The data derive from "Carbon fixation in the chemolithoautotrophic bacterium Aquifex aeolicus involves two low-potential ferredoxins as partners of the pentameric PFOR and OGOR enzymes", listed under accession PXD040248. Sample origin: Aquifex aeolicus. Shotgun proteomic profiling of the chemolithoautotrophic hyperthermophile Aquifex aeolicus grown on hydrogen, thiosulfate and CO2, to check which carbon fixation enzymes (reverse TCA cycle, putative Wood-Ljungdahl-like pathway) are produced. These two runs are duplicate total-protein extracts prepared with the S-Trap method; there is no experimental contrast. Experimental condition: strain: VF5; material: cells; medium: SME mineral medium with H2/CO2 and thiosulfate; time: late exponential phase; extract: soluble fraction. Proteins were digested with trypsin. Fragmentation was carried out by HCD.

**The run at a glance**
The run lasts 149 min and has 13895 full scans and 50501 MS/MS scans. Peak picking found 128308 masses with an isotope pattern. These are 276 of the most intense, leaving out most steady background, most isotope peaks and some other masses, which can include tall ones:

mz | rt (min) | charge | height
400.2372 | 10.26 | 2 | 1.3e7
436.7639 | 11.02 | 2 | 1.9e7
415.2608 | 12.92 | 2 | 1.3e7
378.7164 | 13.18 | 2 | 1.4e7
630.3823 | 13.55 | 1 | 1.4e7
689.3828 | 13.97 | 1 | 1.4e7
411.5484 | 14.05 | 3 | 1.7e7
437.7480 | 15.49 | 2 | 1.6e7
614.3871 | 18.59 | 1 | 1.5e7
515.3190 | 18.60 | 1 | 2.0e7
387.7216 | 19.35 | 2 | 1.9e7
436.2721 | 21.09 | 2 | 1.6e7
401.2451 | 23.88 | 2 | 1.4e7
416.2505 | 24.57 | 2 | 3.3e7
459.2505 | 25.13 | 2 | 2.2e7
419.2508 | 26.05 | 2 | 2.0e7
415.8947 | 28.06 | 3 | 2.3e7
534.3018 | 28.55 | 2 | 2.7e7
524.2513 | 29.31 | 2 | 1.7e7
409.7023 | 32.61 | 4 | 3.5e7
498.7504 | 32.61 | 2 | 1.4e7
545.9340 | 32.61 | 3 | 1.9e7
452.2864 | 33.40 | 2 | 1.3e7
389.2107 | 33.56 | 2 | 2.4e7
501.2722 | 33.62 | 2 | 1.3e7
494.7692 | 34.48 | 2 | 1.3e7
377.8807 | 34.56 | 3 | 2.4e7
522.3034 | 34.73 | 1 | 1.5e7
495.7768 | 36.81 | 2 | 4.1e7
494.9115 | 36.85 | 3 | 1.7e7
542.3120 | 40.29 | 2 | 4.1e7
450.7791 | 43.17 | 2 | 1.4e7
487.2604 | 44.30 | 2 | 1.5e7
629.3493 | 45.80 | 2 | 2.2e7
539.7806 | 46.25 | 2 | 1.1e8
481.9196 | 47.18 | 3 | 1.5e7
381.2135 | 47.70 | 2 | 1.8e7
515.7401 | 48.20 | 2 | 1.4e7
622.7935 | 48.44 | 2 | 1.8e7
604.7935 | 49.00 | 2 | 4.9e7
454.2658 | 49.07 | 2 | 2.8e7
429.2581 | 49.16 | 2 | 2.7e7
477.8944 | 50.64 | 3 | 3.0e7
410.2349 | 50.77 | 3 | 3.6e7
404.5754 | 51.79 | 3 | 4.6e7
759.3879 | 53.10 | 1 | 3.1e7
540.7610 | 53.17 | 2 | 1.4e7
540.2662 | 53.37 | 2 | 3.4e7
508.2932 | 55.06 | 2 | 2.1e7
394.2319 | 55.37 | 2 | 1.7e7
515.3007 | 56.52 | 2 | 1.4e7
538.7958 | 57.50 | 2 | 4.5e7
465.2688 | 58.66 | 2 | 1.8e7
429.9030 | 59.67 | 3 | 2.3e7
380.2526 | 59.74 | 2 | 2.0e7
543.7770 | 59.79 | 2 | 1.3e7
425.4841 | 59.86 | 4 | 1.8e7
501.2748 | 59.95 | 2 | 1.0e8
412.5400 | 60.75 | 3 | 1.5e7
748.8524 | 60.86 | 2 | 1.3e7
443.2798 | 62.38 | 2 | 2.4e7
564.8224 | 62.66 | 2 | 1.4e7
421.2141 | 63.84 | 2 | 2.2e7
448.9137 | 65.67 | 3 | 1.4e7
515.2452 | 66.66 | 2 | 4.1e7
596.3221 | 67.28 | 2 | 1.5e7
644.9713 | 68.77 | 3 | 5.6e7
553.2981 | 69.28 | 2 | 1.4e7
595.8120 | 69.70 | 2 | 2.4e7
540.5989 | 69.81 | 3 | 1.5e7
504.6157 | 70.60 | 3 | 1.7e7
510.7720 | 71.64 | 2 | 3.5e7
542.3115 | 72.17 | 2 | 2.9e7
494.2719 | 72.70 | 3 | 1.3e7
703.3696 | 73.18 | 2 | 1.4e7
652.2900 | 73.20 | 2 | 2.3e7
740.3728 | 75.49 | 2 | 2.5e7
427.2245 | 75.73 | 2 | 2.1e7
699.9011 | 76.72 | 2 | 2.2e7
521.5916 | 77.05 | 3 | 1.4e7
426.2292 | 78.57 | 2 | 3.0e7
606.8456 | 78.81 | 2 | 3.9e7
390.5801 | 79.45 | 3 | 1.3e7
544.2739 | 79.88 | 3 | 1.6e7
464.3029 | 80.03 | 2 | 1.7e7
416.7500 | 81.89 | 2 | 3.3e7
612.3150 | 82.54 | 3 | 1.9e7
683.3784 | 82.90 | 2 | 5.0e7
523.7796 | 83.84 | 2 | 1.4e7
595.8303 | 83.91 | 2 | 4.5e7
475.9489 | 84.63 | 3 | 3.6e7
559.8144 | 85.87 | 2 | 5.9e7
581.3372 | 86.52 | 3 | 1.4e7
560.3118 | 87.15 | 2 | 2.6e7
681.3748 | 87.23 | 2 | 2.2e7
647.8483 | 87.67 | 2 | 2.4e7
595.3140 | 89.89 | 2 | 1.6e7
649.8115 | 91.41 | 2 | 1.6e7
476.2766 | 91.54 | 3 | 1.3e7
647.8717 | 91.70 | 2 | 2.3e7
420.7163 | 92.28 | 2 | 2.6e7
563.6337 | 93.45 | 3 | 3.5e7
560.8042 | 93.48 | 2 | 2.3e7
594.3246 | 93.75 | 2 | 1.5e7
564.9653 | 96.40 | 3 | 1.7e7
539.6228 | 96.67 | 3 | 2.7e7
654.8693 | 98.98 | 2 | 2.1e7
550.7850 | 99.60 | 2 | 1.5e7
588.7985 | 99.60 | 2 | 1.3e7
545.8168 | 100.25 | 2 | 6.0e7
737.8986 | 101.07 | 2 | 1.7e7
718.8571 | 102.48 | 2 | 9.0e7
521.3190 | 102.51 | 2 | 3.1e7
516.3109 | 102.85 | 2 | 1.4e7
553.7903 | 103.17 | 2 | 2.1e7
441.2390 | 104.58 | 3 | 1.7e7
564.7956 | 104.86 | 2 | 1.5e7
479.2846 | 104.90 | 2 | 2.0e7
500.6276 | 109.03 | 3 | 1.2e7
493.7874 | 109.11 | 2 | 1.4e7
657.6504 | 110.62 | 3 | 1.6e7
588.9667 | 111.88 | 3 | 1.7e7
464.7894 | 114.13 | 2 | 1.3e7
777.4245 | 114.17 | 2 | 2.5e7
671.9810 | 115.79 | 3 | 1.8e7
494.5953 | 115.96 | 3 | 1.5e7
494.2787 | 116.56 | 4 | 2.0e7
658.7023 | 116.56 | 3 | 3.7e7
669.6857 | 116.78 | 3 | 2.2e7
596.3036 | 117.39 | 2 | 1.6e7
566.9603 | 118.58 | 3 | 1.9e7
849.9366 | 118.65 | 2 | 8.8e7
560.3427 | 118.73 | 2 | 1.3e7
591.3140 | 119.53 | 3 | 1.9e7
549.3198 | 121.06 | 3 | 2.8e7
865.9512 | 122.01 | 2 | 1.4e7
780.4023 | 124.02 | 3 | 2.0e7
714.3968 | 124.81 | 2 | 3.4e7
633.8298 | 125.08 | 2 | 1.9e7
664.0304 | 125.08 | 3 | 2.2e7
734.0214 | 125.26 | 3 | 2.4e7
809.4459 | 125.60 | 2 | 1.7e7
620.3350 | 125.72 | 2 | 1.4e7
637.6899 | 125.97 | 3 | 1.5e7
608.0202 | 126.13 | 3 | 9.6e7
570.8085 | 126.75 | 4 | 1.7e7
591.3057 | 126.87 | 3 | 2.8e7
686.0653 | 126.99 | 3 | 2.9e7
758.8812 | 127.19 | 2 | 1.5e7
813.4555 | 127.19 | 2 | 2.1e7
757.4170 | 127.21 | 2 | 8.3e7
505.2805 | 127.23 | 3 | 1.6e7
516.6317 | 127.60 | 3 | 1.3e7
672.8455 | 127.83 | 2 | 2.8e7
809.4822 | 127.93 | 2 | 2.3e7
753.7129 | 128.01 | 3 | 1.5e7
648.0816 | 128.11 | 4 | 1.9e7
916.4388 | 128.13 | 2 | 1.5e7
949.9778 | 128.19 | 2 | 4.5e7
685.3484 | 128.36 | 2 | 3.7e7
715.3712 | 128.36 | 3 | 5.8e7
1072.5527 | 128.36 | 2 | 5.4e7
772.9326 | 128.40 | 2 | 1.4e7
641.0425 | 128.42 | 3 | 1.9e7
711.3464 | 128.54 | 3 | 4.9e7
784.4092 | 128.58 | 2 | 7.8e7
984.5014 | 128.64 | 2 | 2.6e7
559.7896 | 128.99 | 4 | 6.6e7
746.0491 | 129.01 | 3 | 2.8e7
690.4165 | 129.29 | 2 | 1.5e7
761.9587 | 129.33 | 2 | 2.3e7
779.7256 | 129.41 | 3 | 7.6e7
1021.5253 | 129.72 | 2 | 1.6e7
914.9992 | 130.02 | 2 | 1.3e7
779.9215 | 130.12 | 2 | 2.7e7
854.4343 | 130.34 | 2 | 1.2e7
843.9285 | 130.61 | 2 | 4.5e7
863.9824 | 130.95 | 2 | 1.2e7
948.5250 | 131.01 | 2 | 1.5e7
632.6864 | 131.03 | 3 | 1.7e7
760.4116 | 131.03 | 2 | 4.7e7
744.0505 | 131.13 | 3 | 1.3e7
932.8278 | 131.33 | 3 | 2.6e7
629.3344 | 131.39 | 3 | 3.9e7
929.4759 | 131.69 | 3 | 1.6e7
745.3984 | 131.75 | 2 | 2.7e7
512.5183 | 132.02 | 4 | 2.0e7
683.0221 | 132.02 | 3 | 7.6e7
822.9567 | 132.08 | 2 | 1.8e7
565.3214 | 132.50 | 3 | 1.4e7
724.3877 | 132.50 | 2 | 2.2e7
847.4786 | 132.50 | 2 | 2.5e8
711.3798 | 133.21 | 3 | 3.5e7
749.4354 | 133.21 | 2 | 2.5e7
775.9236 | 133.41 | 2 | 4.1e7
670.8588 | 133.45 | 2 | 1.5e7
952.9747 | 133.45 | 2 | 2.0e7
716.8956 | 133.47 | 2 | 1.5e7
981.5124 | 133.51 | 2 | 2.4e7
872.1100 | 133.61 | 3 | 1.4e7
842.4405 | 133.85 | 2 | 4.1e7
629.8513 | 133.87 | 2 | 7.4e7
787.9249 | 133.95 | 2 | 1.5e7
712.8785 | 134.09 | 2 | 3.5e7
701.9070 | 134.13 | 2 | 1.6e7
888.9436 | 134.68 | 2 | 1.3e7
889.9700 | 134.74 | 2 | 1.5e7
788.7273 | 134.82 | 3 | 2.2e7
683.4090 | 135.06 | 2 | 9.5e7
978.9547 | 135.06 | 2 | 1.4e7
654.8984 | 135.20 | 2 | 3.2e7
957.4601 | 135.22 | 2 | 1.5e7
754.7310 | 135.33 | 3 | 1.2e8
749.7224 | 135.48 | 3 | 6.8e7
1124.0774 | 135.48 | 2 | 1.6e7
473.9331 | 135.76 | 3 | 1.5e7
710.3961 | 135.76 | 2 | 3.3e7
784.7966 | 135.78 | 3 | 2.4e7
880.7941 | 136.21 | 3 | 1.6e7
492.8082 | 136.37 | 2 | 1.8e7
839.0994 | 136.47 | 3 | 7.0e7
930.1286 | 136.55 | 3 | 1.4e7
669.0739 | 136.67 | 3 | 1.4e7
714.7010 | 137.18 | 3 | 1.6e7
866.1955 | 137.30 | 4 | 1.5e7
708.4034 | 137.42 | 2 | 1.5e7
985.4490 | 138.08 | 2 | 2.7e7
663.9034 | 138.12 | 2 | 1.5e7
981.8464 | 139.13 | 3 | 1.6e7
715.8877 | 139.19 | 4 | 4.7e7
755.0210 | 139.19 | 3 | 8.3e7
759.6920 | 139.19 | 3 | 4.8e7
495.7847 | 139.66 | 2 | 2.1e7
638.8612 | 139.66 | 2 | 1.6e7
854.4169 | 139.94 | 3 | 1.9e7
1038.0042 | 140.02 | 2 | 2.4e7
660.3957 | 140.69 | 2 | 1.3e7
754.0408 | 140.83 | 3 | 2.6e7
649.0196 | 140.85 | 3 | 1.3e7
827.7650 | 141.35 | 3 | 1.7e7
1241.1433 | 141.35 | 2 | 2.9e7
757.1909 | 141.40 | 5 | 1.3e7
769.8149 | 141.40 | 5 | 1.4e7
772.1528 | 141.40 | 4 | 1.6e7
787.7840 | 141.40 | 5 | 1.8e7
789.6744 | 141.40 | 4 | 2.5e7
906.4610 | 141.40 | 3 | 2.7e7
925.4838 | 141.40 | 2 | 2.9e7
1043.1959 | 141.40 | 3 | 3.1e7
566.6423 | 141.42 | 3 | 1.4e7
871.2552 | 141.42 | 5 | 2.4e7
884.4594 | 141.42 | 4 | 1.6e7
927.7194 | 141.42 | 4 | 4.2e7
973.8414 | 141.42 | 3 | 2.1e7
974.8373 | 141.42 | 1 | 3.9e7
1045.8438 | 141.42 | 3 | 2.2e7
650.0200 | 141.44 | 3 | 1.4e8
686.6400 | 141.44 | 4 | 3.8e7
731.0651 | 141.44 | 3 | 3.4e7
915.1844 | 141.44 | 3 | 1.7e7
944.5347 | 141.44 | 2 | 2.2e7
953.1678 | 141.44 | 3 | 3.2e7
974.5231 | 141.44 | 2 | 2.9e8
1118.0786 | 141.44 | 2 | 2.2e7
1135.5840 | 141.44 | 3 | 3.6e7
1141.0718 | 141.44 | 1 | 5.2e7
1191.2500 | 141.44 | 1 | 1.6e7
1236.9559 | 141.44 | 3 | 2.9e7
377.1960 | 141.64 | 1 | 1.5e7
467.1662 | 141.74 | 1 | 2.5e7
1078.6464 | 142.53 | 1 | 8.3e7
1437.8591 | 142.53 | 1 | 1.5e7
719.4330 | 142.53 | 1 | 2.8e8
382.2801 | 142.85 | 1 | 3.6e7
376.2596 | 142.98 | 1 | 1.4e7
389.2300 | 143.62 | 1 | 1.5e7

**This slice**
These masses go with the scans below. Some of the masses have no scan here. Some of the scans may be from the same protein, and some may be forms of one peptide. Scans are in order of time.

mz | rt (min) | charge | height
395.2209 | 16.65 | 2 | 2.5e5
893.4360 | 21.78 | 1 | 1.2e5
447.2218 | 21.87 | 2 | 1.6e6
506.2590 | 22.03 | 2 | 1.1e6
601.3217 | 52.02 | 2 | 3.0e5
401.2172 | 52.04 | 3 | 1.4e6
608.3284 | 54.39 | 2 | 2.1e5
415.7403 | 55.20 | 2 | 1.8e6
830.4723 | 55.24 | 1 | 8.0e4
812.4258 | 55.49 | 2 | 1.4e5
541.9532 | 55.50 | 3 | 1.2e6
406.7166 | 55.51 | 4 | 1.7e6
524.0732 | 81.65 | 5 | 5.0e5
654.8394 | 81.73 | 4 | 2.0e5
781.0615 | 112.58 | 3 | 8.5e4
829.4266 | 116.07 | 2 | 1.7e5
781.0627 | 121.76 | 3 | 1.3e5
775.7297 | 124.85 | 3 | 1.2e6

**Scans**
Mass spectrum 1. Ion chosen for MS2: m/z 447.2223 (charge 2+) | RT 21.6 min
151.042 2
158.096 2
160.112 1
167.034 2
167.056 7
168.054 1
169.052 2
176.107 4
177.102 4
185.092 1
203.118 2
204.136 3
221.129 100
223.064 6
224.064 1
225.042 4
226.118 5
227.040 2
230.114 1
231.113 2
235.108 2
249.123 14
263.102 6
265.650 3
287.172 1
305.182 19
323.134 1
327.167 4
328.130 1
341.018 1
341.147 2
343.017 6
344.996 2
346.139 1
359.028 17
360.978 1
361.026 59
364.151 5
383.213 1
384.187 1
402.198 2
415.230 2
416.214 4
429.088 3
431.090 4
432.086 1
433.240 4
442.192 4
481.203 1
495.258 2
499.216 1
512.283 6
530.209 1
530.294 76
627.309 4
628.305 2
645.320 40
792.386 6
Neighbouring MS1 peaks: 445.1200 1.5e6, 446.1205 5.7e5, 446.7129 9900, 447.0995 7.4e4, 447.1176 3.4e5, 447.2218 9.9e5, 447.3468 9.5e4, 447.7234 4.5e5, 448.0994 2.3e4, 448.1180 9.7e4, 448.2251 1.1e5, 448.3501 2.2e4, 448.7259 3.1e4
Annotation:
204.136	y2 +GK
305.182	y3 +T
433.240	y4 +Q
530.294	y5 +P
265.650	y5²⁺
645.320	y6 +D
792.386	y7 +F
249.123	b2 +TF
364.151	b3 +D
287.172	y3-H2O
415.230	y4-H2O
416.214	y4-NH3
512.283	y5-H2O
627.309	y6-H2O
231.113	b2-H2O
346.139	b3-H2O
221.129	a2
226.118	int(PQ)
230.114	int(QT)
235.108	int(FD-CO)
263.102	int(FD)
327.167	int(PQT)
341.147	int(DPQ)
384.187	int(PQTG)
442.192	int(DPQT)
Top candidate: TFDPQTGK
Confidence in the match: near certain, 99%
Protein: Aspartyl/glutamyl-tRNA(Asn/Gln) amidotransferase subunit B (gatB, O66766)

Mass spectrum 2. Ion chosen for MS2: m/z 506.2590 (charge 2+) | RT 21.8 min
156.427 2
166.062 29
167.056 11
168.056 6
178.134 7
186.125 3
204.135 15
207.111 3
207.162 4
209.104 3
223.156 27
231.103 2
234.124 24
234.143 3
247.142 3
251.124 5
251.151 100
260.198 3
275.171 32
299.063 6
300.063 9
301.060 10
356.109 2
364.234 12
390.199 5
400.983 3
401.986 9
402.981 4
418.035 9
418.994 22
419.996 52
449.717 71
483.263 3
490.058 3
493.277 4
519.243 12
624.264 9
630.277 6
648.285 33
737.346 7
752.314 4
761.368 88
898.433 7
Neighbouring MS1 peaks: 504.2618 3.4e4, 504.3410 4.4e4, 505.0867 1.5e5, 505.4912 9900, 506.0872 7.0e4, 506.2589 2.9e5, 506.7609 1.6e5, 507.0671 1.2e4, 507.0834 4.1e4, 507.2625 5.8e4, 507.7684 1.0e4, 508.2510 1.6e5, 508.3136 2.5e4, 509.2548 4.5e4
Annotation:
204.135	y2 +GK
275.171	y3 +A
390.199	y4 +D
519.243	y5 +E
648.285	y6 +E
761.368	y7 +I
898.433	y8 +H
449.717	y8²⁺
251.151	b2 +LH
364.234	b3 +I
493.277	b4 +E
247.142	b4²⁺
737.346	b6 +ED
186.125	y2-H2O
630.277	y6-H2O
223.156	a2
Top candidate: LHIEEDAGK
Confidence in the match: likely, 75%
Next best: LHLEEDAGK (long shot, 25%)
Protein: Aspartyl/glutamyl-tRNA(Asn/Gln) amidotransferase subunit B (gatB, O66766)

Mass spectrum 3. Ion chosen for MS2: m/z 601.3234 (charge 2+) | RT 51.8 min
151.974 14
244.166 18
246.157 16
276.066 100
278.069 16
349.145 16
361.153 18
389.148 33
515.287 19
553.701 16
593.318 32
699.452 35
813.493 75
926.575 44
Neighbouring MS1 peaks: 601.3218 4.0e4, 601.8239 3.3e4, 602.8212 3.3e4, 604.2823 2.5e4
Annotation:
244.166	y2 +PK
699.452	y6
813.493	y7 +N
926.575	y8 +I
276.066	b2 +C(+57.02)D
389.148	b3 +I
361.153	a3
Top candidate: C(+57.02)DINVSIRPK
Confidence in the match: very likely, 90%
Protein: Aspartyl/glutamyl-tRNA(Asn/Gln) amidotransferase subunit B (gatB, O66766)

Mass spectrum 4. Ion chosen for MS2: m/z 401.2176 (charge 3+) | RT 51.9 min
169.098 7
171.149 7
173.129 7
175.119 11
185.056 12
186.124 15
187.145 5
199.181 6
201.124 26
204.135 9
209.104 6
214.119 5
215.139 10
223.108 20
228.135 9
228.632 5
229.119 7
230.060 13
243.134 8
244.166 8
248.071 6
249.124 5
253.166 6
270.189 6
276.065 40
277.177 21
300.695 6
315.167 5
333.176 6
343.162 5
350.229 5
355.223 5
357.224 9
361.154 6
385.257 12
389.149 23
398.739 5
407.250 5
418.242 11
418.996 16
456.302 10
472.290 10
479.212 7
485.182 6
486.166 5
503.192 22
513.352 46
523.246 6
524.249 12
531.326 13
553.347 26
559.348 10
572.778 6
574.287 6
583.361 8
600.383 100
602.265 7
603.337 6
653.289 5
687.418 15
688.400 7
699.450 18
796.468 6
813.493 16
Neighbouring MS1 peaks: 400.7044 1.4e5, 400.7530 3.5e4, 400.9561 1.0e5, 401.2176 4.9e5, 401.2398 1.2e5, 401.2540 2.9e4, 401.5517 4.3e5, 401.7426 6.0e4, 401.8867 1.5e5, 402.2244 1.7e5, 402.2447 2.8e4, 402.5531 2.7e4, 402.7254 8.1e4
The same neutral mass as scan 3, in a different charge state and at about the same time. Shared peaks include that scan's b2, b3, y2, y6 and y7.
Annotation:
244.166	y2 +PK
513.352	y4 +IR
600.383	y5 +S
300.695	y5²⁺
699.450	y6 +V
350.229	y6²⁺
813.493	y7 +N
407.250	y7²⁺
276.065	b2 +C(+57.02)D
389.149	b3 +I
503.192	b4 +N
602.265	b5 +V
583.361	y5-NH3
796.468	y7-NH3
398.739	y7-NH3²⁺
485.182	b4-H2O
486.166	b4-NH3
248.071	a2
361.154	a3
173.129	int(SI-CO)
186.124	int(NV-CO)
201.124	int(SI)
214.119	int(NV)
228.135	int(IN)
229.119	int(DI)
343.162	int(DIN)
357.224	int(SIR)
Top candidate: C(+57.02)DINVSIRPK
Confidence in the match: near certain, 99%
Protein: Aspartyl/glutamyl-tRNA(Asn/Gln) amidotransferase subunit B (gatB, O66766)

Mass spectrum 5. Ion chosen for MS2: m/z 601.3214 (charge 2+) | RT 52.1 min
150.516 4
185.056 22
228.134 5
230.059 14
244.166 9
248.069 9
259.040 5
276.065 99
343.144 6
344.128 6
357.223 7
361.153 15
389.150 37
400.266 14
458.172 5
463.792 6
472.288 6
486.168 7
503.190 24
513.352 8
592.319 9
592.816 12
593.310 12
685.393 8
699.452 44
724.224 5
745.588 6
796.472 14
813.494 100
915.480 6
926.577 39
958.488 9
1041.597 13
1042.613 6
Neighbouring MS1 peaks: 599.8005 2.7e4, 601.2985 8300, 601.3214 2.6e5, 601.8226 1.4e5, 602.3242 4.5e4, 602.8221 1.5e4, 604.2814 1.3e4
The same neutral mass as scan 4, at another charge and at about the same time. The peaks in common include scan 4's b2, b3, b4, y2, y4, y6 and y7.
Annotation:
244.166	y2 +PK
400.266	y3 +R
513.352	y4 +I
699.452	y6 +VS
813.494	y7 +N
926.577	y8 +I
463.792	y8²⁺
1041.597	y9 +D
276.065	b2 +C(+57.02)D
389.150	b3 +I
503.190	b4 +N
958.488	b8
796.472	y7-NH3
486.168	b4-NH3
248.069	a2
361.153	a3
592.319	p-H2O²⁺
592.816	p-NH3²⁺
228.134	int(IN)
357.223	int(SIR)
Top candidate: C(+57.02)DINVSIRPK
Confidence in the match: near certain, 99%
Protein: Aspartyl/glutamyl-tRNA(Asn/Gln) amidotransferase subunit B (gatB, O66766)

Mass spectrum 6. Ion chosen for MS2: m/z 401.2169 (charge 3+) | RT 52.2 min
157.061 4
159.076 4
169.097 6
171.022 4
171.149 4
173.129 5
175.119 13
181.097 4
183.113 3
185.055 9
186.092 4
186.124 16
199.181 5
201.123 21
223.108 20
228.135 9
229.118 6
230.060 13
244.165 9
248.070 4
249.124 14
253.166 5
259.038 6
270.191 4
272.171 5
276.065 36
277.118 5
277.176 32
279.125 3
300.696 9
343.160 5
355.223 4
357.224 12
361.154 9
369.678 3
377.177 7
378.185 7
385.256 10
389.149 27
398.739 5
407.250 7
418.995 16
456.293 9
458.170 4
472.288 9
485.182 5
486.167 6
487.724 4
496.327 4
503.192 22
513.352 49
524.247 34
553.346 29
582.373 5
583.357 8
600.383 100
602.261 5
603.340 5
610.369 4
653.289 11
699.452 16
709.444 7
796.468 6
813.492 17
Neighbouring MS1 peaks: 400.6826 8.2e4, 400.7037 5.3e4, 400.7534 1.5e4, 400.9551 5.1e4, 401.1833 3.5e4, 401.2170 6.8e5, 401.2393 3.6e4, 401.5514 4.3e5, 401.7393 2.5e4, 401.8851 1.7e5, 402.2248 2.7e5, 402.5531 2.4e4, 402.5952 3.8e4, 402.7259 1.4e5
The same neutral mass as scan 5, in a different charge state and at about the same time. Recurring here: scan 5's b2, b3, b4, y2, y4, y6 and y7.
Annotation:
244.165	y2 +PK
513.352	y4 +IR
600.383	y5 +S
300.696	y5²⁺
699.452	y6 +V
813.492	y7 +N
407.250	y7²⁺
276.065	b2 +C(+57.02)D
389.149	b3 +I
503.192	b4 +N
602.261	b5 +V
496.327	y4-NH3
582.373	y5-H2O
583.357	y5-NH3
796.468	y7-NH3
398.739	y7-NH3²⁺
485.182	b4-H2O
486.167	b4-NH3
248.070	a2
361.154	a3
173.129	int(SI-CO)
183.113	int(SI-H2O)
201.123	int(SI)
228.135	int(IN)
229.118	int(DI)
270.191	int(IR)
343.160	int(DIN)
357.224	int(SIR)
456.293	int(VSIR)
Top candidate: C(+57.02)DINVSIRPK
Confidence in the match: near certain, 99%
Protein: Aspartyl/glutamyl-tRNA(Asn/Gln) amidotransferase subunit B (gatB, O66766)

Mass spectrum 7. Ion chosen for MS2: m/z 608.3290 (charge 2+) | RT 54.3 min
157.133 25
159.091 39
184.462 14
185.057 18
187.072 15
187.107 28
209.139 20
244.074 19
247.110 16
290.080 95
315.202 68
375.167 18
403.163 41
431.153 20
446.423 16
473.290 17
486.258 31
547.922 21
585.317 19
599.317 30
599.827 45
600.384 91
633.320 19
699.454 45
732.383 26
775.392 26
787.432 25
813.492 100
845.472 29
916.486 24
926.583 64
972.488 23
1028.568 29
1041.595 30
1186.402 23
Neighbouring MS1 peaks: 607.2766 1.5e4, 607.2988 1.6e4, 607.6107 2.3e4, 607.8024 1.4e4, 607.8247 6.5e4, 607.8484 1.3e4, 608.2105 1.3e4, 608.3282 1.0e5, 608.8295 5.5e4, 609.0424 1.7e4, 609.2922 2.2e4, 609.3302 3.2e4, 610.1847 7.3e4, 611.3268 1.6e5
Relative to scan 3, the neutral mass is about 14.01 Da heavier. The peaks in common include that scan's y6, y7 and y8. Shifted by that mass: scan 3's b2 to 290.080, b3 to 403.163.
Annotation:
600.384	y5
699.454	y6 +V
813.492	y7 +N
926.583	y8 +I
1041.595	y9 +D
290.080	b2 +C(+71.04)D
403.163	b3 +I
972.488	b8
375.167	a3
599.317	p-H2O²⁺
599.827	p-NH3²⁺
187.107	int(VS)
Top candidate: C(+71.04)DINVSIRPK
Confidence in the match: very likely, 90%
Protein: Aspartyl/glutamyl-tRNA(Asn/Gln) amidotransferase subunit B (gatB, O66766)

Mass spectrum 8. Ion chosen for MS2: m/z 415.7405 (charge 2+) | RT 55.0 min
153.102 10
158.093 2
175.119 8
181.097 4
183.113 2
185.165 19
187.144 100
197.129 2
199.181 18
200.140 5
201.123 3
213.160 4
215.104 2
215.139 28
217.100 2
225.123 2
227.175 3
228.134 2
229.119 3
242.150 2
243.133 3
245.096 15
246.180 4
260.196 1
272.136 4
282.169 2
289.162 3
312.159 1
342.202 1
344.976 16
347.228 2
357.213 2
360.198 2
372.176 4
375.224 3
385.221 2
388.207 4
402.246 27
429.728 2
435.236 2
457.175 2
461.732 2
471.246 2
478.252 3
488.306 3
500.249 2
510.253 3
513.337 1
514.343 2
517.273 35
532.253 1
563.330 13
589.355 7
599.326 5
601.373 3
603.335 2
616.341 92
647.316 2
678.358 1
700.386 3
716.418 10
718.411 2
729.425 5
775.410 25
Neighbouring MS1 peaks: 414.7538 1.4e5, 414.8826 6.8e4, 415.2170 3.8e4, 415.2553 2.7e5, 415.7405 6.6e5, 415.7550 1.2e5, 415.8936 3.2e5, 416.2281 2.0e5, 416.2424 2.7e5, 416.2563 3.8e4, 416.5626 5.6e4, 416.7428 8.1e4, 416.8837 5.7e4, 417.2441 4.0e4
Annotation:
175.119	y1 +R
289.162	y2 +N
402.246	y3 +L
517.273	y4 +D
616.341	y5 +V
729.425	y6 +L
215.139	b2 +TL
158.093	y1-NH3
272.136	y2-NH3
385.221	y3-NH3
500.249	y4-NH3
197.129	b2-H2O
187.144	a2
185.165	int(LV-CO)
200.140	int(LN-CO)
201.123	int(DL-CO)
213.160	int(LV)
215.104	int(VD)
228.134	int(LN)
229.119	int(DL)
Top candidate: TLVDLNR
Confidence in the match: near certain, 99%
Protein: Aspartyl/glutamyl-tRNA(Asn/Gln) amidotransferase subunit B (gatB, O66766)

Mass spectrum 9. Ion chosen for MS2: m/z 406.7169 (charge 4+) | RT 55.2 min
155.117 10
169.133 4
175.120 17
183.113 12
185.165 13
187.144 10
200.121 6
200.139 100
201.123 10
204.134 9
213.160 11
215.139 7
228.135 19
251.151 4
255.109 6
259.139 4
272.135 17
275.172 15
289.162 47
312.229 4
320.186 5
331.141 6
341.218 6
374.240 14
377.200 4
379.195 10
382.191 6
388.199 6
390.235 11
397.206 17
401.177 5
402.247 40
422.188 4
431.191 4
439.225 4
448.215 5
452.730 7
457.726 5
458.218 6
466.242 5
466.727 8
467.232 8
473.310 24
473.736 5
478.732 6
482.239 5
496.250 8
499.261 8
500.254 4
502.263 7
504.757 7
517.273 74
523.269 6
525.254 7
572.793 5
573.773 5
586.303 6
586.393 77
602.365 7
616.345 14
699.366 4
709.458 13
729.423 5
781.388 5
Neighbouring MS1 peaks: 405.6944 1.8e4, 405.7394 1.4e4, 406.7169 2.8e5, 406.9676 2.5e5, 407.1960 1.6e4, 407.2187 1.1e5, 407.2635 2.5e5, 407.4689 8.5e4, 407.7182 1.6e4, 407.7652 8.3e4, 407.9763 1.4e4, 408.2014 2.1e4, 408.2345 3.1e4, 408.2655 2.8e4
Relative to scan 8, this peptide measures about 793.37 Da heavier. Recurring here: that scan's y1, y2, y3, y4, y5 and y6.
Annotation:
175.120	y1 +R
289.162	y2 +N
402.247	y3 +L
517.273	y4 +D
259.139	y4²⁺
616.345	y5 +V
729.423	y6 +L
466.242	y12³⁺
228.135	b2 +NI
448.215	b8²⁺
504.757	b9²⁺ +L
272.135	y2-NH3
499.261	y4-H2O
500.254	y4-NH3
496.250	b9-NH3²⁺
200.139	a2
185.165	int(LV-CO)
187.144	int(TL-CO)
213.160	int(LV)
215.139	int(TL)
251.151	int(IH)
Top candidate: NIHEGDKTLVDLNR
Confidence in the match: near certain, 99%
Protein: Aspartyl/glutamyl-tRNA(Asn/Gln) amidotransferase subunit B (gatB, O66766)
Further peaks fit a co-eluting peptide: NILVVAGK (2+, m/z 407.26): y2 204.134, y3 275.172, b3 341.218, y4 374.240, y5 473.310, y6 586.393

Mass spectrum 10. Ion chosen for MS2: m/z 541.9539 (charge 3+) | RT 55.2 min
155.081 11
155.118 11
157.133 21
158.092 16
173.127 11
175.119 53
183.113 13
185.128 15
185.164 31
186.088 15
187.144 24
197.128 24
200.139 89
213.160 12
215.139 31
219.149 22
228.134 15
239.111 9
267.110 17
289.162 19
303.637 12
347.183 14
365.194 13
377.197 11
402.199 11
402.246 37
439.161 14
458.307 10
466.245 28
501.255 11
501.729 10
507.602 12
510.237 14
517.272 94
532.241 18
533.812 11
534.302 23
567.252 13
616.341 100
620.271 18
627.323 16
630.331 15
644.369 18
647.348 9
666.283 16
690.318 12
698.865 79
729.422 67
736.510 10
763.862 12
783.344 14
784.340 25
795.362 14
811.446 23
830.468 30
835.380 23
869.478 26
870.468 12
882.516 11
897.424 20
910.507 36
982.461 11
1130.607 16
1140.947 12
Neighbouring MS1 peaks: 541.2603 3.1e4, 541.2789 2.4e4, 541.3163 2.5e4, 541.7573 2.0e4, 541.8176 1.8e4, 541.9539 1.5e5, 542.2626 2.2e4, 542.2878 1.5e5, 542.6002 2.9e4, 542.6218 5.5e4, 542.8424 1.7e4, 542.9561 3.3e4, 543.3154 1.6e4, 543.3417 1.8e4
The same neutral mass as scan 9, in a different charge state and at about the same time. The peaks in common include scan 9's b2, y1, y2, y3, y4, y5, y6 and y12³⁺.
Annotation:
175.119	y1 +R
289.162	y2 +N
402.246	y3 +L
517.272	y4 +D
616.341	y5 +V
729.422	y6 +L
830.468	y7 +T
1130.607	y10 +GDK
630.331	y11²⁺ +E
698.865	y12²⁺ +H
466.245	y12³⁺
228.134	b2 +NI
365.194	b3 +H
666.283	b6 +EGD
158.092	y1-NH3
347.183	b3-H2O
239.111	b4-NH3²⁺
200.139	a2
185.164	int(LV-CO)
187.144	int(TL-CO)
197.128	int(TL-H2O)
213.160	int(LV)
215.139	int(TL)
267.110	int(HE)
402.199	int(GDKT)
Top candidate: NIHEGDKTLVDLNR
Confidence in the match: near certain, 99%
Protein: Aspartyl/glutamyl-tRNA(Asn/Gln) amidotransferase subunit B (gatB, O66766)

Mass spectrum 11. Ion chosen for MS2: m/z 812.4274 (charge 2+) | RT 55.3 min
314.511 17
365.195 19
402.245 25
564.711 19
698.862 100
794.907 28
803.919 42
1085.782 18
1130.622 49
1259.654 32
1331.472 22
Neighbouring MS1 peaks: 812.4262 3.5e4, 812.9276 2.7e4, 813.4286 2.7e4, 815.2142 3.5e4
Same neutral mass as scan 10, in a different charge state and at about the same time. The peaks in common include scan 10's b3, y3, y10 and y12²⁺.
Annotation:
402.245	y3 +LNR
1130.622	y10
1259.654	y11 +E
698.862	y12²⁺ +H
365.195	b3 +NIH
803.919	p-NH3²⁺
Top candidate: NIHEGDKTLVDLNR
Confidence in the match: very likely, 90%
Protein: Aspartyl/glutamyl-tRNA(Asn/Gln) amidotransferase subunit B (gatB, O66766)

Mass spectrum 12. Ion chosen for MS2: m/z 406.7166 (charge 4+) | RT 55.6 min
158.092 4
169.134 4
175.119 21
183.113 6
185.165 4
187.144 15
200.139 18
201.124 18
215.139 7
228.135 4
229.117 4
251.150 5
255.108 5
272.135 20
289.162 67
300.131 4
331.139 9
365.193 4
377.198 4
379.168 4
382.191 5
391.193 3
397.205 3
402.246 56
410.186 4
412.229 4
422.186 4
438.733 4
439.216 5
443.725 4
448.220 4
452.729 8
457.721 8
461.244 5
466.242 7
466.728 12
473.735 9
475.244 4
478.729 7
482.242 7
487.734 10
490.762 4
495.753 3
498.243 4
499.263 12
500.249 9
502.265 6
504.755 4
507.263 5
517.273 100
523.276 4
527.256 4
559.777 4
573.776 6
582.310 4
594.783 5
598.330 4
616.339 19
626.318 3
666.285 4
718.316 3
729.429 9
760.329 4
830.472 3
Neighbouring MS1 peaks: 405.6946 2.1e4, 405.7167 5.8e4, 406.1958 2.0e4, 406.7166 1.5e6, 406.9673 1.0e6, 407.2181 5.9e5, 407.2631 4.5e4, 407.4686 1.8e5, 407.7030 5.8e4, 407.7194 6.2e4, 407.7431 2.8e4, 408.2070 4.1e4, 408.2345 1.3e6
The same precursor as scan 9 and at about the same time. Recurring here: scan 9's b9²⁺, y1, y2, y3, y4, y5, y6 and y12³⁺.
Annotation:
175.119	y1 +R
289.162	y2 +N
402.246	y3 +L
517.273	y4 +D
616.339	y5 +V
729.429	y6 +L
830.472	y7 +T
466.242	y12³⁺
228.135	b2 +NI
365.193	b3 +H
666.285	b6 +EGD
448.220	b8²⁺ +KT
504.755	b9²⁺ +L
158.092	y1-NH3
272.135	y2-NH3
499.263	y4-H2O
500.249	y4-NH3
598.330	y5-H2O
439.216	b8-H2O²⁺
495.753	b9-H2O²⁺
200.139	a2
187.144	int(TL-CO)
201.124	int(DL-CO)
215.139	int(TL)
229.117	int(DL)
251.150	int(IH)
Top candidate: NIHEGDKTLVDLNR
Confidence in the match: near certain, 99%
Protein: Aspartyl/glutamyl-tRNA(Asn/Gln) amidotransferase subunit B (gatB, O66766)

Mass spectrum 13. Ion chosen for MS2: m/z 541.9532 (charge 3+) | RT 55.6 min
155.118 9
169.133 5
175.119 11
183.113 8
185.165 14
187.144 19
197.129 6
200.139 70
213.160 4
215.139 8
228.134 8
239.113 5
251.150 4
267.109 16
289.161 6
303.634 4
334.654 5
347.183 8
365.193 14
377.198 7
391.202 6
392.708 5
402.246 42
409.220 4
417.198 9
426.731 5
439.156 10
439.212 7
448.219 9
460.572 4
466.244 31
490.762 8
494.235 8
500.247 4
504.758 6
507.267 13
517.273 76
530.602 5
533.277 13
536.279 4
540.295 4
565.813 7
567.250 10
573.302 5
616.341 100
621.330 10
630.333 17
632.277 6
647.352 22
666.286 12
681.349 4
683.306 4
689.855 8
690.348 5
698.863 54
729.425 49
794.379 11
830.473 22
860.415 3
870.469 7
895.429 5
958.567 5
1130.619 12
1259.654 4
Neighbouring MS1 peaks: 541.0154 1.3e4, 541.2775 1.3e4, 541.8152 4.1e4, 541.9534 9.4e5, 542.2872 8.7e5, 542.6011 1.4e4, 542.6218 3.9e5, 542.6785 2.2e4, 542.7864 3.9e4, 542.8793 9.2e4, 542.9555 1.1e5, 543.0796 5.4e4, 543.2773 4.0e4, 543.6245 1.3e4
The same neutral mass as scan 12, in a different charge state and at about the same time. The peaks in common include that scan's b9²⁺, y1, y2, y3, y4, y5, y6 and y7.
Annotation:
175.119	y1 +R
289.161	y2 +N
402.246	y3 +L
517.273	y4 +D
616.341	y5 +V
729.425	y6 +L
830.473	y7 +T
958.567	y8 +K
1130.619	y10 +GD
565.813	y10²⁺
1259.654	y11 +E
630.333	y11²⁺
698.863	y12²⁺ +H
228.134	b2 +NI
365.193	b3 +H
494.235	b4 +E
666.286	b6 +GD
794.379	b7 +K
895.429	b8 +T
448.219	b8²⁺
504.758	b9²⁺ +L
500.247	y4-NH3
621.330	y11-H2O²⁺
689.855	y12-H2O²⁺
690.348	y12-NH3²⁺
347.183	b3-H2O
439.212	b8-H2O²⁺
200.139	a2
466.244	a4
536.279	p-NH3³⁺
185.165	int(LV-CO)
187.144	int(TL-CO)
197.129	int(TL-H2O)
213.160	int(LV)
215.139	int(TL)
239.113	int(HE-CO)
251.150	int(IH)
267.109	int(HE)
439.156	int(HEGD)
Top candidate: NIHEGDKTLVDLNR
Confidence in the match: near certain, 99%
Protein: Aspartyl/glutamyl-tRNA(Asn/Gln) amidotransferase subunit B (gatB, O66766)

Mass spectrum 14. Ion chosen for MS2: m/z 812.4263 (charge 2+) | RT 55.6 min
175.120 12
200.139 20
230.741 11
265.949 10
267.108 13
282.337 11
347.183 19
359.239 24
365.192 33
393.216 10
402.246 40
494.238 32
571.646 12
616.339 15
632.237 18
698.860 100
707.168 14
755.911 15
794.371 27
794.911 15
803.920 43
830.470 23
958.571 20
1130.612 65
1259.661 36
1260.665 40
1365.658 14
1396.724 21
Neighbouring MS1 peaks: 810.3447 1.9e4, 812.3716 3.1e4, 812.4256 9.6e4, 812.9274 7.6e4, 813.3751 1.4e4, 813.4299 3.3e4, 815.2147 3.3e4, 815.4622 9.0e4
The same neutral mass as scan 13, in a different charge state and at about the same time. Recurring here: scan 13's y1, y3, y5, y7, y8, y10, y11 and y12²⁺.
Annotation:
175.120	y1 +R
402.246	y3 +LN
616.339	y5 +VD
830.470	y7 +TL
958.571	y8 +K
1130.612	y10 +GD
1259.661	y11 +E
1396.724	y12 +H
698.860	y12²⁺
365.192	b3 +NIH
494.238	b4 +E
794.371	b7 +GDK
347.183	b3-H2O
200.139	a2
803.920	p-NH3²⁺
267.108	int(HE)
1260.665	y11+i
Top candidate: NIHEGDKTLVDLNR
Confidence in the match: near certain, 99%
Protein: Aspartyl/glutamyl-tRNA(Asn/Gln) amidotransferase subunit B (gatB, O66766)

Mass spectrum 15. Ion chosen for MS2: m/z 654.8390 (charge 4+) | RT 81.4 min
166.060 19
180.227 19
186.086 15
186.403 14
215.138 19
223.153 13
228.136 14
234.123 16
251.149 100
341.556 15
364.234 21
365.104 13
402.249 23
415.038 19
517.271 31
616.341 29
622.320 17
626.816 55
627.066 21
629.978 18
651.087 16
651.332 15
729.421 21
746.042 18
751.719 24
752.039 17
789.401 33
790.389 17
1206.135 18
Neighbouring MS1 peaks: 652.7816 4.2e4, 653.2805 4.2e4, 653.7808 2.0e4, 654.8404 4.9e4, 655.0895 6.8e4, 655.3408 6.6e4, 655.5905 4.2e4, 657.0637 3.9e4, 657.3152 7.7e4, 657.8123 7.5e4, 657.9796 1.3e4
Against scan 10, this peptide measures about 992.49 Da heavier. The peaks in common include that scan's y3, y4, y5 and y6.
Annotation:
402.249	y3 +LNR
517.271	y4 +D
616.341	y5 +V
729.421	y6 +L
789.401	y21³⁺
251.149	b2 +LH
364.234	b3 +I
622.320	b5 +EE
629.978	b17³⁺
223.153	a2
215.138	int(TL)
228.136	int(NI)
Top candidate: LHIEEDAGKNIHEGDKTLVDLNR
Confidence in the match: very likely, 90%
Protein: Aspartyl/glutamyl-tRNA(Asn/Gln) amidotransferase subunit B (gatB, O66766)

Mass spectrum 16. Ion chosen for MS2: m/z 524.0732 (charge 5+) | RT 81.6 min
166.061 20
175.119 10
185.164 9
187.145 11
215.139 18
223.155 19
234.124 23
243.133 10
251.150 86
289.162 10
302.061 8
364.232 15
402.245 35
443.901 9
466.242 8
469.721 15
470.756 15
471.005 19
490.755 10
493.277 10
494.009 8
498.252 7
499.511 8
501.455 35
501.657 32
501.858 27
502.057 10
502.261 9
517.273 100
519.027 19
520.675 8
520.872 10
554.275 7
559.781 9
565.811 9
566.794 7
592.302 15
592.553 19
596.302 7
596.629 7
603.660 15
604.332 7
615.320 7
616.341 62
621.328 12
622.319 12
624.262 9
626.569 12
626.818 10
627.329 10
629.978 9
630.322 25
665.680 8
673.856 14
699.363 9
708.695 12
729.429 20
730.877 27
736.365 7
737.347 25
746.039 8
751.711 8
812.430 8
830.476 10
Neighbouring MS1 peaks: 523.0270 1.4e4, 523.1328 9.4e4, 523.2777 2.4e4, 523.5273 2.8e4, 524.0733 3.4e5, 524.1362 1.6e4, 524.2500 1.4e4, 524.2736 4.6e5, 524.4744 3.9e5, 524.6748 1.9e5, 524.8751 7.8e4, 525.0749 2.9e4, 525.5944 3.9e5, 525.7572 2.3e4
Same neutral mass as scan 15, in a different charge state and at about the same time. The peaks in common include scan 15's b2, b3, b5, b17³⁺, y3, y4, y5 and y6.
Annotation:
175.119	y1 +R
289.162	y2 +N
402.245	y3 +L
517.273	y4 +D
616.341	y5 +V
729.429	y6 +L
830.476	y7 +T
565.811	y10²⁺ +GDK
466.242	y12³⁺ +HE
812.430	y14²⁺ +NI
603.660	y16³⁺ +GK
665.680	y18³⁺ +DA
708.695	y19³⁺ +E
751.711	y20³⁺ +E
501.455	y22⁵⁺ +HI
251.150	b2 +LH
364.232	b3 +I
493.277	b4 +E
622.319	b5 +E
737.347	b6 +D
554.275	b10²⁺
596.302	b16³⁺
629.978	b17³⁺ +T
621.328	y11-H2O²⁺
223.155	a2
187.145	int(TL-CO)
215.139	int(TL)
243.133	int(IE)
501.657	y22⁵⁺+i
501.858	y22⁵⁺+2i
502.057	y22⁵⁺+3i
Top candidate: LHIEEDAGKNIHEGDKTLVDLNR
Confidence in the match: near certain, 99%
Protein: Aspartyl/glutamyl-tRNA(Asn/Gln) amidotransferase subunit B (gatB, O66766)

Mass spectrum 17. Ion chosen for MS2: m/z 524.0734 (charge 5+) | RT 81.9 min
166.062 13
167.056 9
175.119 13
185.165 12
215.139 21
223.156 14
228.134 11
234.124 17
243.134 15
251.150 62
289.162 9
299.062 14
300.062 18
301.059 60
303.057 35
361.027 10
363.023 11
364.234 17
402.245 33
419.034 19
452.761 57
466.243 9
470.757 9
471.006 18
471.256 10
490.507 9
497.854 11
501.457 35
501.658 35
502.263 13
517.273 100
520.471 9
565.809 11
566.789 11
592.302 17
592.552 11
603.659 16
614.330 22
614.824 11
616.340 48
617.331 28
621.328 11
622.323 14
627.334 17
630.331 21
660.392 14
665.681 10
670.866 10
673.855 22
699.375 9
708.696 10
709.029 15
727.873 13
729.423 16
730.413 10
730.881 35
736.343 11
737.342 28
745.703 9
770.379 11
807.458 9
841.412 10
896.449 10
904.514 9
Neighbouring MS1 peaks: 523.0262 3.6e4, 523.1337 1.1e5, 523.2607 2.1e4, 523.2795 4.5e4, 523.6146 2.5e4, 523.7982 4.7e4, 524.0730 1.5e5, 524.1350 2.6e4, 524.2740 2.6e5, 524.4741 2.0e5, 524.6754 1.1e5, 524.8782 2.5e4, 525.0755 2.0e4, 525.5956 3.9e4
The same precursor as scan 16 and at about the same time. Shared peaks include that scan's y5, y6, y10²⁺, y12³⁺, y16³⁺, y18³⁺, y19³⁺ and y22⁵⁺.
Annotation:
175.119	y1 +R
289.162	y2 +N
402.245	y3 +L
517.273	y4 +D
616.340	y5 +V
729.423	y6 +L
565.809	y10²⁺
630.331	y11²⁺ +E
466.243	y12³⁺ +H
603.659	y16³⁺
627.334	y17³⁺ +A
665.681	y18³⁺ +D
708.696	y19³⁺ +E
501.457	y22⁵⁺ +HIE
251.150	b2 +LH
364.234	b3 +I
622.323	b5 +EE
737.342	b6 +D
621.328	y11-H2O²⁺
223.156	a2
520.471	p-H2O⁵⁺
501.658	y22⁵⁺+i
709.029	y19³⁺+i
Top candidate: LHIEEDAGKNIHEGDKTLVDLNR
Confidence in the match: near certain, 99%
Protein: Aspartyl/glutamyl-tRNA(Asn/Gln) amidotransferase subunit B (gatB, O66766)

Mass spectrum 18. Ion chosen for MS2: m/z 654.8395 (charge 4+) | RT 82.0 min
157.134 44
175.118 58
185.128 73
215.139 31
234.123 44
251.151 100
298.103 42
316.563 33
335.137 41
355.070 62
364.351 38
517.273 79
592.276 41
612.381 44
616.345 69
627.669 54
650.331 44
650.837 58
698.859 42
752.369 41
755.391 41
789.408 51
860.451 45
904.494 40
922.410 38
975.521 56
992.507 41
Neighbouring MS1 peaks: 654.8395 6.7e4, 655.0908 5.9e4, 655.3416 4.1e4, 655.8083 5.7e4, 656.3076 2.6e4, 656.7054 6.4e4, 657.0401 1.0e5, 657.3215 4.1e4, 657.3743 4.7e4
The same neutral mass as scan 16, at another charge and at about the same time. Shared peaks include scan 16's b2, y1, y4 and y5.
Annotation:
175.118	y1 +R
517.273	y4 +DLN
616.345	y5 +V
698.859	y12²⁺
755.391	y13²⁺ +I
789.408	y21³⁺
251.151	b2 +LH
992.507	b18-NH3²⁺
650.331	p-H2O⁴⁺
Top candidate: LHIEEDAGKNIHEGDKTLVDLNR
Confidence in the match: very likely, 90%
Protein: Aspartyl/glutamyl-tRNA(Asn/Gln) amidotransferase subunit B (gatB, O66766)

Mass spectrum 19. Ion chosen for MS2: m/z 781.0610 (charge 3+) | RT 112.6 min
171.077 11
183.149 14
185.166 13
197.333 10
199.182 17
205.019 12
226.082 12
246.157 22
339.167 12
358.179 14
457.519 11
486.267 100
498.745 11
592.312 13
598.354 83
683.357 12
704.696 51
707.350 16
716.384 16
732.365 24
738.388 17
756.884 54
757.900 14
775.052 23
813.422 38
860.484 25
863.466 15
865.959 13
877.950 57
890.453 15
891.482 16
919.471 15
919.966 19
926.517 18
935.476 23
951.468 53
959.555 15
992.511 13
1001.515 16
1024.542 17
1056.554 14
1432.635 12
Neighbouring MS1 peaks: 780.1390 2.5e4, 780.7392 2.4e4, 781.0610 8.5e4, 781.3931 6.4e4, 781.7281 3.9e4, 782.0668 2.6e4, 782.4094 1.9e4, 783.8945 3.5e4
Annotation:
246.157	y2 +AR
486.267	y8²⁺
592.312	y10²⁺ +PD
707.350	y12²⁺ +TE
756.884	y13²⁺ +V
813.422	y14²⁺ +I
877.950	y15²⁺ +E
951.468	y16²⁺ +M(+15.99)
1056.554	y18²⁺ +PL
704.696	y18³⁺
919.471	b17²⁺
358.179	y3-NH3
1024.542	y18-CH4SO²⁺
775.052	p-H2O³⁺
919.966	b17²⁺+i
Top candidate: AGTPLM(+15.99)EIVTEPDIRTPEEAR
Confidence in the match: near certain, 99%
Protein: Aspartyl/glutamyl-tRNA(Asn/Gln) amidotransferase subunit B (gatB, O66766)

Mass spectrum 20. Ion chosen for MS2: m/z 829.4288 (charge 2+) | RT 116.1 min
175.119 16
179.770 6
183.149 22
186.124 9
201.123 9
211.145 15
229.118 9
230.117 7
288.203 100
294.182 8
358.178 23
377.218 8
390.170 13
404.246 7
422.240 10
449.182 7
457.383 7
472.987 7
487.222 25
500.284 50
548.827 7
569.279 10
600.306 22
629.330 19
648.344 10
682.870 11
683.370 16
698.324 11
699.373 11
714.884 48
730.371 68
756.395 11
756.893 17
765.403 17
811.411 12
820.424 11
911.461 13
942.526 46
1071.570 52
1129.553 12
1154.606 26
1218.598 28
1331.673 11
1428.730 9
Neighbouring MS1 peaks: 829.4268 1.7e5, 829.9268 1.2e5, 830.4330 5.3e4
Annotation:
175.119	y1 +R
288.203	y2 +I
500.284	y4 +PD
629.330	y5 +E
730.371	y6 +T
942.526	y8 +IV
1071.570	y9 +E
1218.598	y10 +M(+15.99)
1331.673	y11 +L
1428.730	y12 +P
714.884	y12²⁺
765.403	y13²⁺ +T
230.117	b3 +AGT
1154.606	y10-CH4SO
756.395	y13-H2O²⁺
756.893	y13-NH3²⁺
422.240	b5-H2O
569.279	b6-H2O
698.324	b7-H2O
811.411	b8-H2O
820.424	p-H2O²⁺
183.149	int(PL-CO)
201.123	int(VT)
211.145	int(PL)
229.118	int(DI)
358.178	int(PLM(+15.99))
390.170	int(LM(+15.99)E)
487.222	int(PLM(+15.99)E)
600.306	int(PLM(+15.99)EI)
699.373	int(PLM(+15.99)EIV)
Top candidate: AGTPLM(+15.99)EIVTEPDIR
Confidence in the match: likely, 75%
Next best: AGTPLM(+15.99)EIVTEPDLR (long shot, 25%)
Protein: Aspartyl/glutamyl-tRNA(Asn/Gln) amidotransferase subunit B (gatB, O66766)

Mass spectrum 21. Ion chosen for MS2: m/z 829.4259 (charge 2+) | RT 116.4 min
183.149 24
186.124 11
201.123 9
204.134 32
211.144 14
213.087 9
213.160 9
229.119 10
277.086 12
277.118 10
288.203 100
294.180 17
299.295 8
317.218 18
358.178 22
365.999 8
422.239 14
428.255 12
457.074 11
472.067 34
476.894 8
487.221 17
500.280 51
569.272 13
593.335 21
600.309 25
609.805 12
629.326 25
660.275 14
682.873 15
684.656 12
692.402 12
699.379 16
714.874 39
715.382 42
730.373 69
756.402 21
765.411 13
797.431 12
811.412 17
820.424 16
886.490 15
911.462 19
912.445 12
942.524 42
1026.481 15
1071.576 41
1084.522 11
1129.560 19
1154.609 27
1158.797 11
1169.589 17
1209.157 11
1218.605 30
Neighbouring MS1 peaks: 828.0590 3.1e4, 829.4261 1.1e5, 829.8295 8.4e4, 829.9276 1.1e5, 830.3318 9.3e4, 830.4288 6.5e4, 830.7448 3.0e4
Annotation:
288.203	y2 +IR
500.280	y4 +PD
629.326	y5 +E
730.373	y6 +T
942.524	y8 +IV
1071.576	y9 +E
1218.605	y10 +M(+15.99)
609.805	y10²⁺
714.874	y12²⁺ +PL
1154.609	y10-CH4SO
682.873	y12-CH4SO²⁺
422.239	b5-H2O
569.272	b6-H2O
765.411	b8-CH4SO
797.431	p-CH4SO²⁺
820.424	p-H2O²⁺
183.149	int(PL-CO)
201.123	int(VT)
211.144	int(PL)
213.087	int(PD)
213.160	int(IV)
229.119	int(DI)
277.086	int(M(+15.99)E)
358.178	int(PLM(+15.99))
487.221	int(PLM(+15.99)E)
600.309	int(PLM(+15.99)EI)
699.379	int(PLM(+15.99)EIV)
715.382	y12²⁺+i
Top candidate: AGTPLM(+15.99)EIVTEPDIR
Confidence in the match: likely, 75%
Next best: AGTPLM(+15.99)EIVTEPDLR (long shot, 25%)
Protein: Aspartyl/glutamyl-tRNA(Asn/Gln) amidotransferase subunit B (gatB, O66766)

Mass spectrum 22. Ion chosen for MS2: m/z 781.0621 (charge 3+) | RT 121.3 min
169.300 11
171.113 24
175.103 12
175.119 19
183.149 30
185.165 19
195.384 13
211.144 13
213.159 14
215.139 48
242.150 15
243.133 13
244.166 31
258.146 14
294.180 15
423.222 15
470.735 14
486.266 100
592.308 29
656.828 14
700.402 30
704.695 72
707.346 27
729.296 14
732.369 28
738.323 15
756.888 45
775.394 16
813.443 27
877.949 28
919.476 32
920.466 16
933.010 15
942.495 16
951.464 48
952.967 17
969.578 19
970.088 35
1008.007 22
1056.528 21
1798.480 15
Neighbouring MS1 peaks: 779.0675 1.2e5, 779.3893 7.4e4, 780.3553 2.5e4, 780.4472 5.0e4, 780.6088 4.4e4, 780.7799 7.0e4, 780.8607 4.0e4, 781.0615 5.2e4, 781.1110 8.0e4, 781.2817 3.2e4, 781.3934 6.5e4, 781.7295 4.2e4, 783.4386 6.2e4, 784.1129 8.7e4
Same precursor as scan 19, but 9 min later. The peaks in common include scan 19's b17²⁺, y8²⁺, y10²⁺, y12²⁺, y13²⁺, y15²⁺, y16²⁺ and y18³⁺.
Annotation:
175.119	y1 +R
486.266	y8²⁺
592.308	y10²⁺ +PD
656.828	y11²⁺ +E
707.346	y12²⁺ +T
756.888	y13²⁺ +V
877.949	y15²⁺ +EI
951.464	y16²⁺ +M(+15.99)
1008.007	y17²⁺ +L
1056.528	y18²⁺ +P
704.695	y18³⁺
919.476	b17²⁺
775.394	p-NH3³⁺
183.149	int(PL-CO)
185.165	int(IV-CO)
211.144	int(PL)
213.159	int(IV)
215.139	int(EI-CO)
243.133	int(EI)
Top candidate: AGTPLM(+15.99)EIVTEPDIRTPEEAR
Confidence in the match: near certain, 99%
Protein: Aspartyl/glutamyl-tRNA(Asn/Gln) amidotransferase subunit B (gatB, O66766)

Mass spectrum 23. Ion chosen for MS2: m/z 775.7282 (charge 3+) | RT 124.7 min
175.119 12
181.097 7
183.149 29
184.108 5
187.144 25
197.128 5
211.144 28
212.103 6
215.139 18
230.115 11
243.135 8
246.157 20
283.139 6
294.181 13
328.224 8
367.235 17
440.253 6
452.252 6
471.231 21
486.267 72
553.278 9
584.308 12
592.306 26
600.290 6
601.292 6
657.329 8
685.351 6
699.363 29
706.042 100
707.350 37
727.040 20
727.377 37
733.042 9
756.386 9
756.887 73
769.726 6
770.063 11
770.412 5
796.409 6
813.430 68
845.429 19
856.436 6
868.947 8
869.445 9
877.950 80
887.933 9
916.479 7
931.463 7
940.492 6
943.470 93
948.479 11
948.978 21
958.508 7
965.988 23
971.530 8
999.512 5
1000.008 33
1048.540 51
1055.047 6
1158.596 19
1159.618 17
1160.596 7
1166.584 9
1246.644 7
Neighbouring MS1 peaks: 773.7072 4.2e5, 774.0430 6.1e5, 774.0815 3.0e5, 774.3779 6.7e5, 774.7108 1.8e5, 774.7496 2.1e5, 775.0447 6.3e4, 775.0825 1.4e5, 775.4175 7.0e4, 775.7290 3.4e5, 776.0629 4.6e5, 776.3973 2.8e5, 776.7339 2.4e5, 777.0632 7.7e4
Relative to scan 19, the neutral mass is about 16.00 Da lighter. Shared peaks include scan 19's y2, y8²⁺, y10²⁺, y12²⁺, y13²⁺ and y15²⁺. Shifted by that mass, divided by the ion's charge: scan 19's y16²⁺ to 943.470, y18²⁺ to 1048.540, y18³⁺ to 699.363.
Annotation:
175.119	y1 +R
246.157	y2 +A
601.292	y5 +PEE
971.530	y8 +IRT
486.267	y8²⁺
592.306	y10²⁺ +PD
707.350	y12²⁺ +TE
756.887	y13²⁺ +V
877.950	y15²⁺ +EI
943.470	y16²⁺ +M
1000.008	y17²⁺ +L
1048.540	y18²⁺ +P
699.363	y18³⁺
733.042	y19³⁺ +T
230.115	b3 +AGT
440.253	b5 +PL
1166.584	y10-NH3
868.947	y15-H2O²⁺
869.445	y15-NH3²⁺
212.103	b3-H2O
553.278	b6-H2O
769.726	p-H2O³⁺
770.063	p-NH3³⁺
183.149	int(PL-CO)
211.144	int(PL)
215.139	int(EI-CO)
243.135	int(EI)
471.231	int(PLME)
584.308	int(PLMEI)
Top candidate: AGTPLMEIVTEPDIRTPEEAR
Confidence in the match: near certain, 99%
Protein: Aspartyl/glutamyl-tRNA(Asn/Gln) amidotransferase subunit B (gatB, O66766)

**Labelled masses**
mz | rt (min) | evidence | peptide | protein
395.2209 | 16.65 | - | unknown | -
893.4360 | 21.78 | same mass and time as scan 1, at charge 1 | TFDPQTGK | gatB
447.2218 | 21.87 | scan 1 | TFDPQTGK | gatB
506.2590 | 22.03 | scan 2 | LHIEEDAGK (I or L uncertain) | gatB
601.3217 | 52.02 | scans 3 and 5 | C(+57.02)DINVSIRPK | gatB
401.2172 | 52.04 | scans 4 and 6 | C(+57.02)DINVSIRPK | gatB
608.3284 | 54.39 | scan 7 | C(+71.04)DINVSIRPK | gatB
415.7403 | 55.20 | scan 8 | TLVDLNR | gatB
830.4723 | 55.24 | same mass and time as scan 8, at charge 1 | TLVDLNR | gatB
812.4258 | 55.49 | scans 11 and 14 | NIHEGDKTLVDLNR | gatB
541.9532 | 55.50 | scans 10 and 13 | NIHEGDKTLVDLNR | gatB
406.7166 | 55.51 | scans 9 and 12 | NIHEGDKTLVDLNR | gatB
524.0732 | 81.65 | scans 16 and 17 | LHIEEDAGKNIHEGDKTLVDLNR | gatB
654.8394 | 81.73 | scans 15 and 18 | LHIEEDAGKNIHEGDKTLVDLNR | gatB
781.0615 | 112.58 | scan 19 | AGTPLM(+15.99)EIVTEPDIRTPEEAR | gatB
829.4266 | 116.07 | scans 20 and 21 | AGTPLM(+15.99)EIVTEPDIR (I or L uncertain) | gatB
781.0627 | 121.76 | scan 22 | AGTPLM(+15.99)EIVTEPDIRTPEEAR | gatB
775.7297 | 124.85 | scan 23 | AGTPLMEIVTEPDIRTPEEAR | gatB

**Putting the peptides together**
- Scans 1, 2, 3, 4, 5, 6, 7, 8, 9, 10, 11, 12, 13, 14, 15, 16, 17, 18, 19, 20, 21, 22 and 23: 8 peptides of Aspartyl/glutamyl-tRNA(Asn/Gln) amidotransferase subunit B (gatB, O66766). These scans cover residues 124-167, 194-203 and 250-257 of its 478 residues.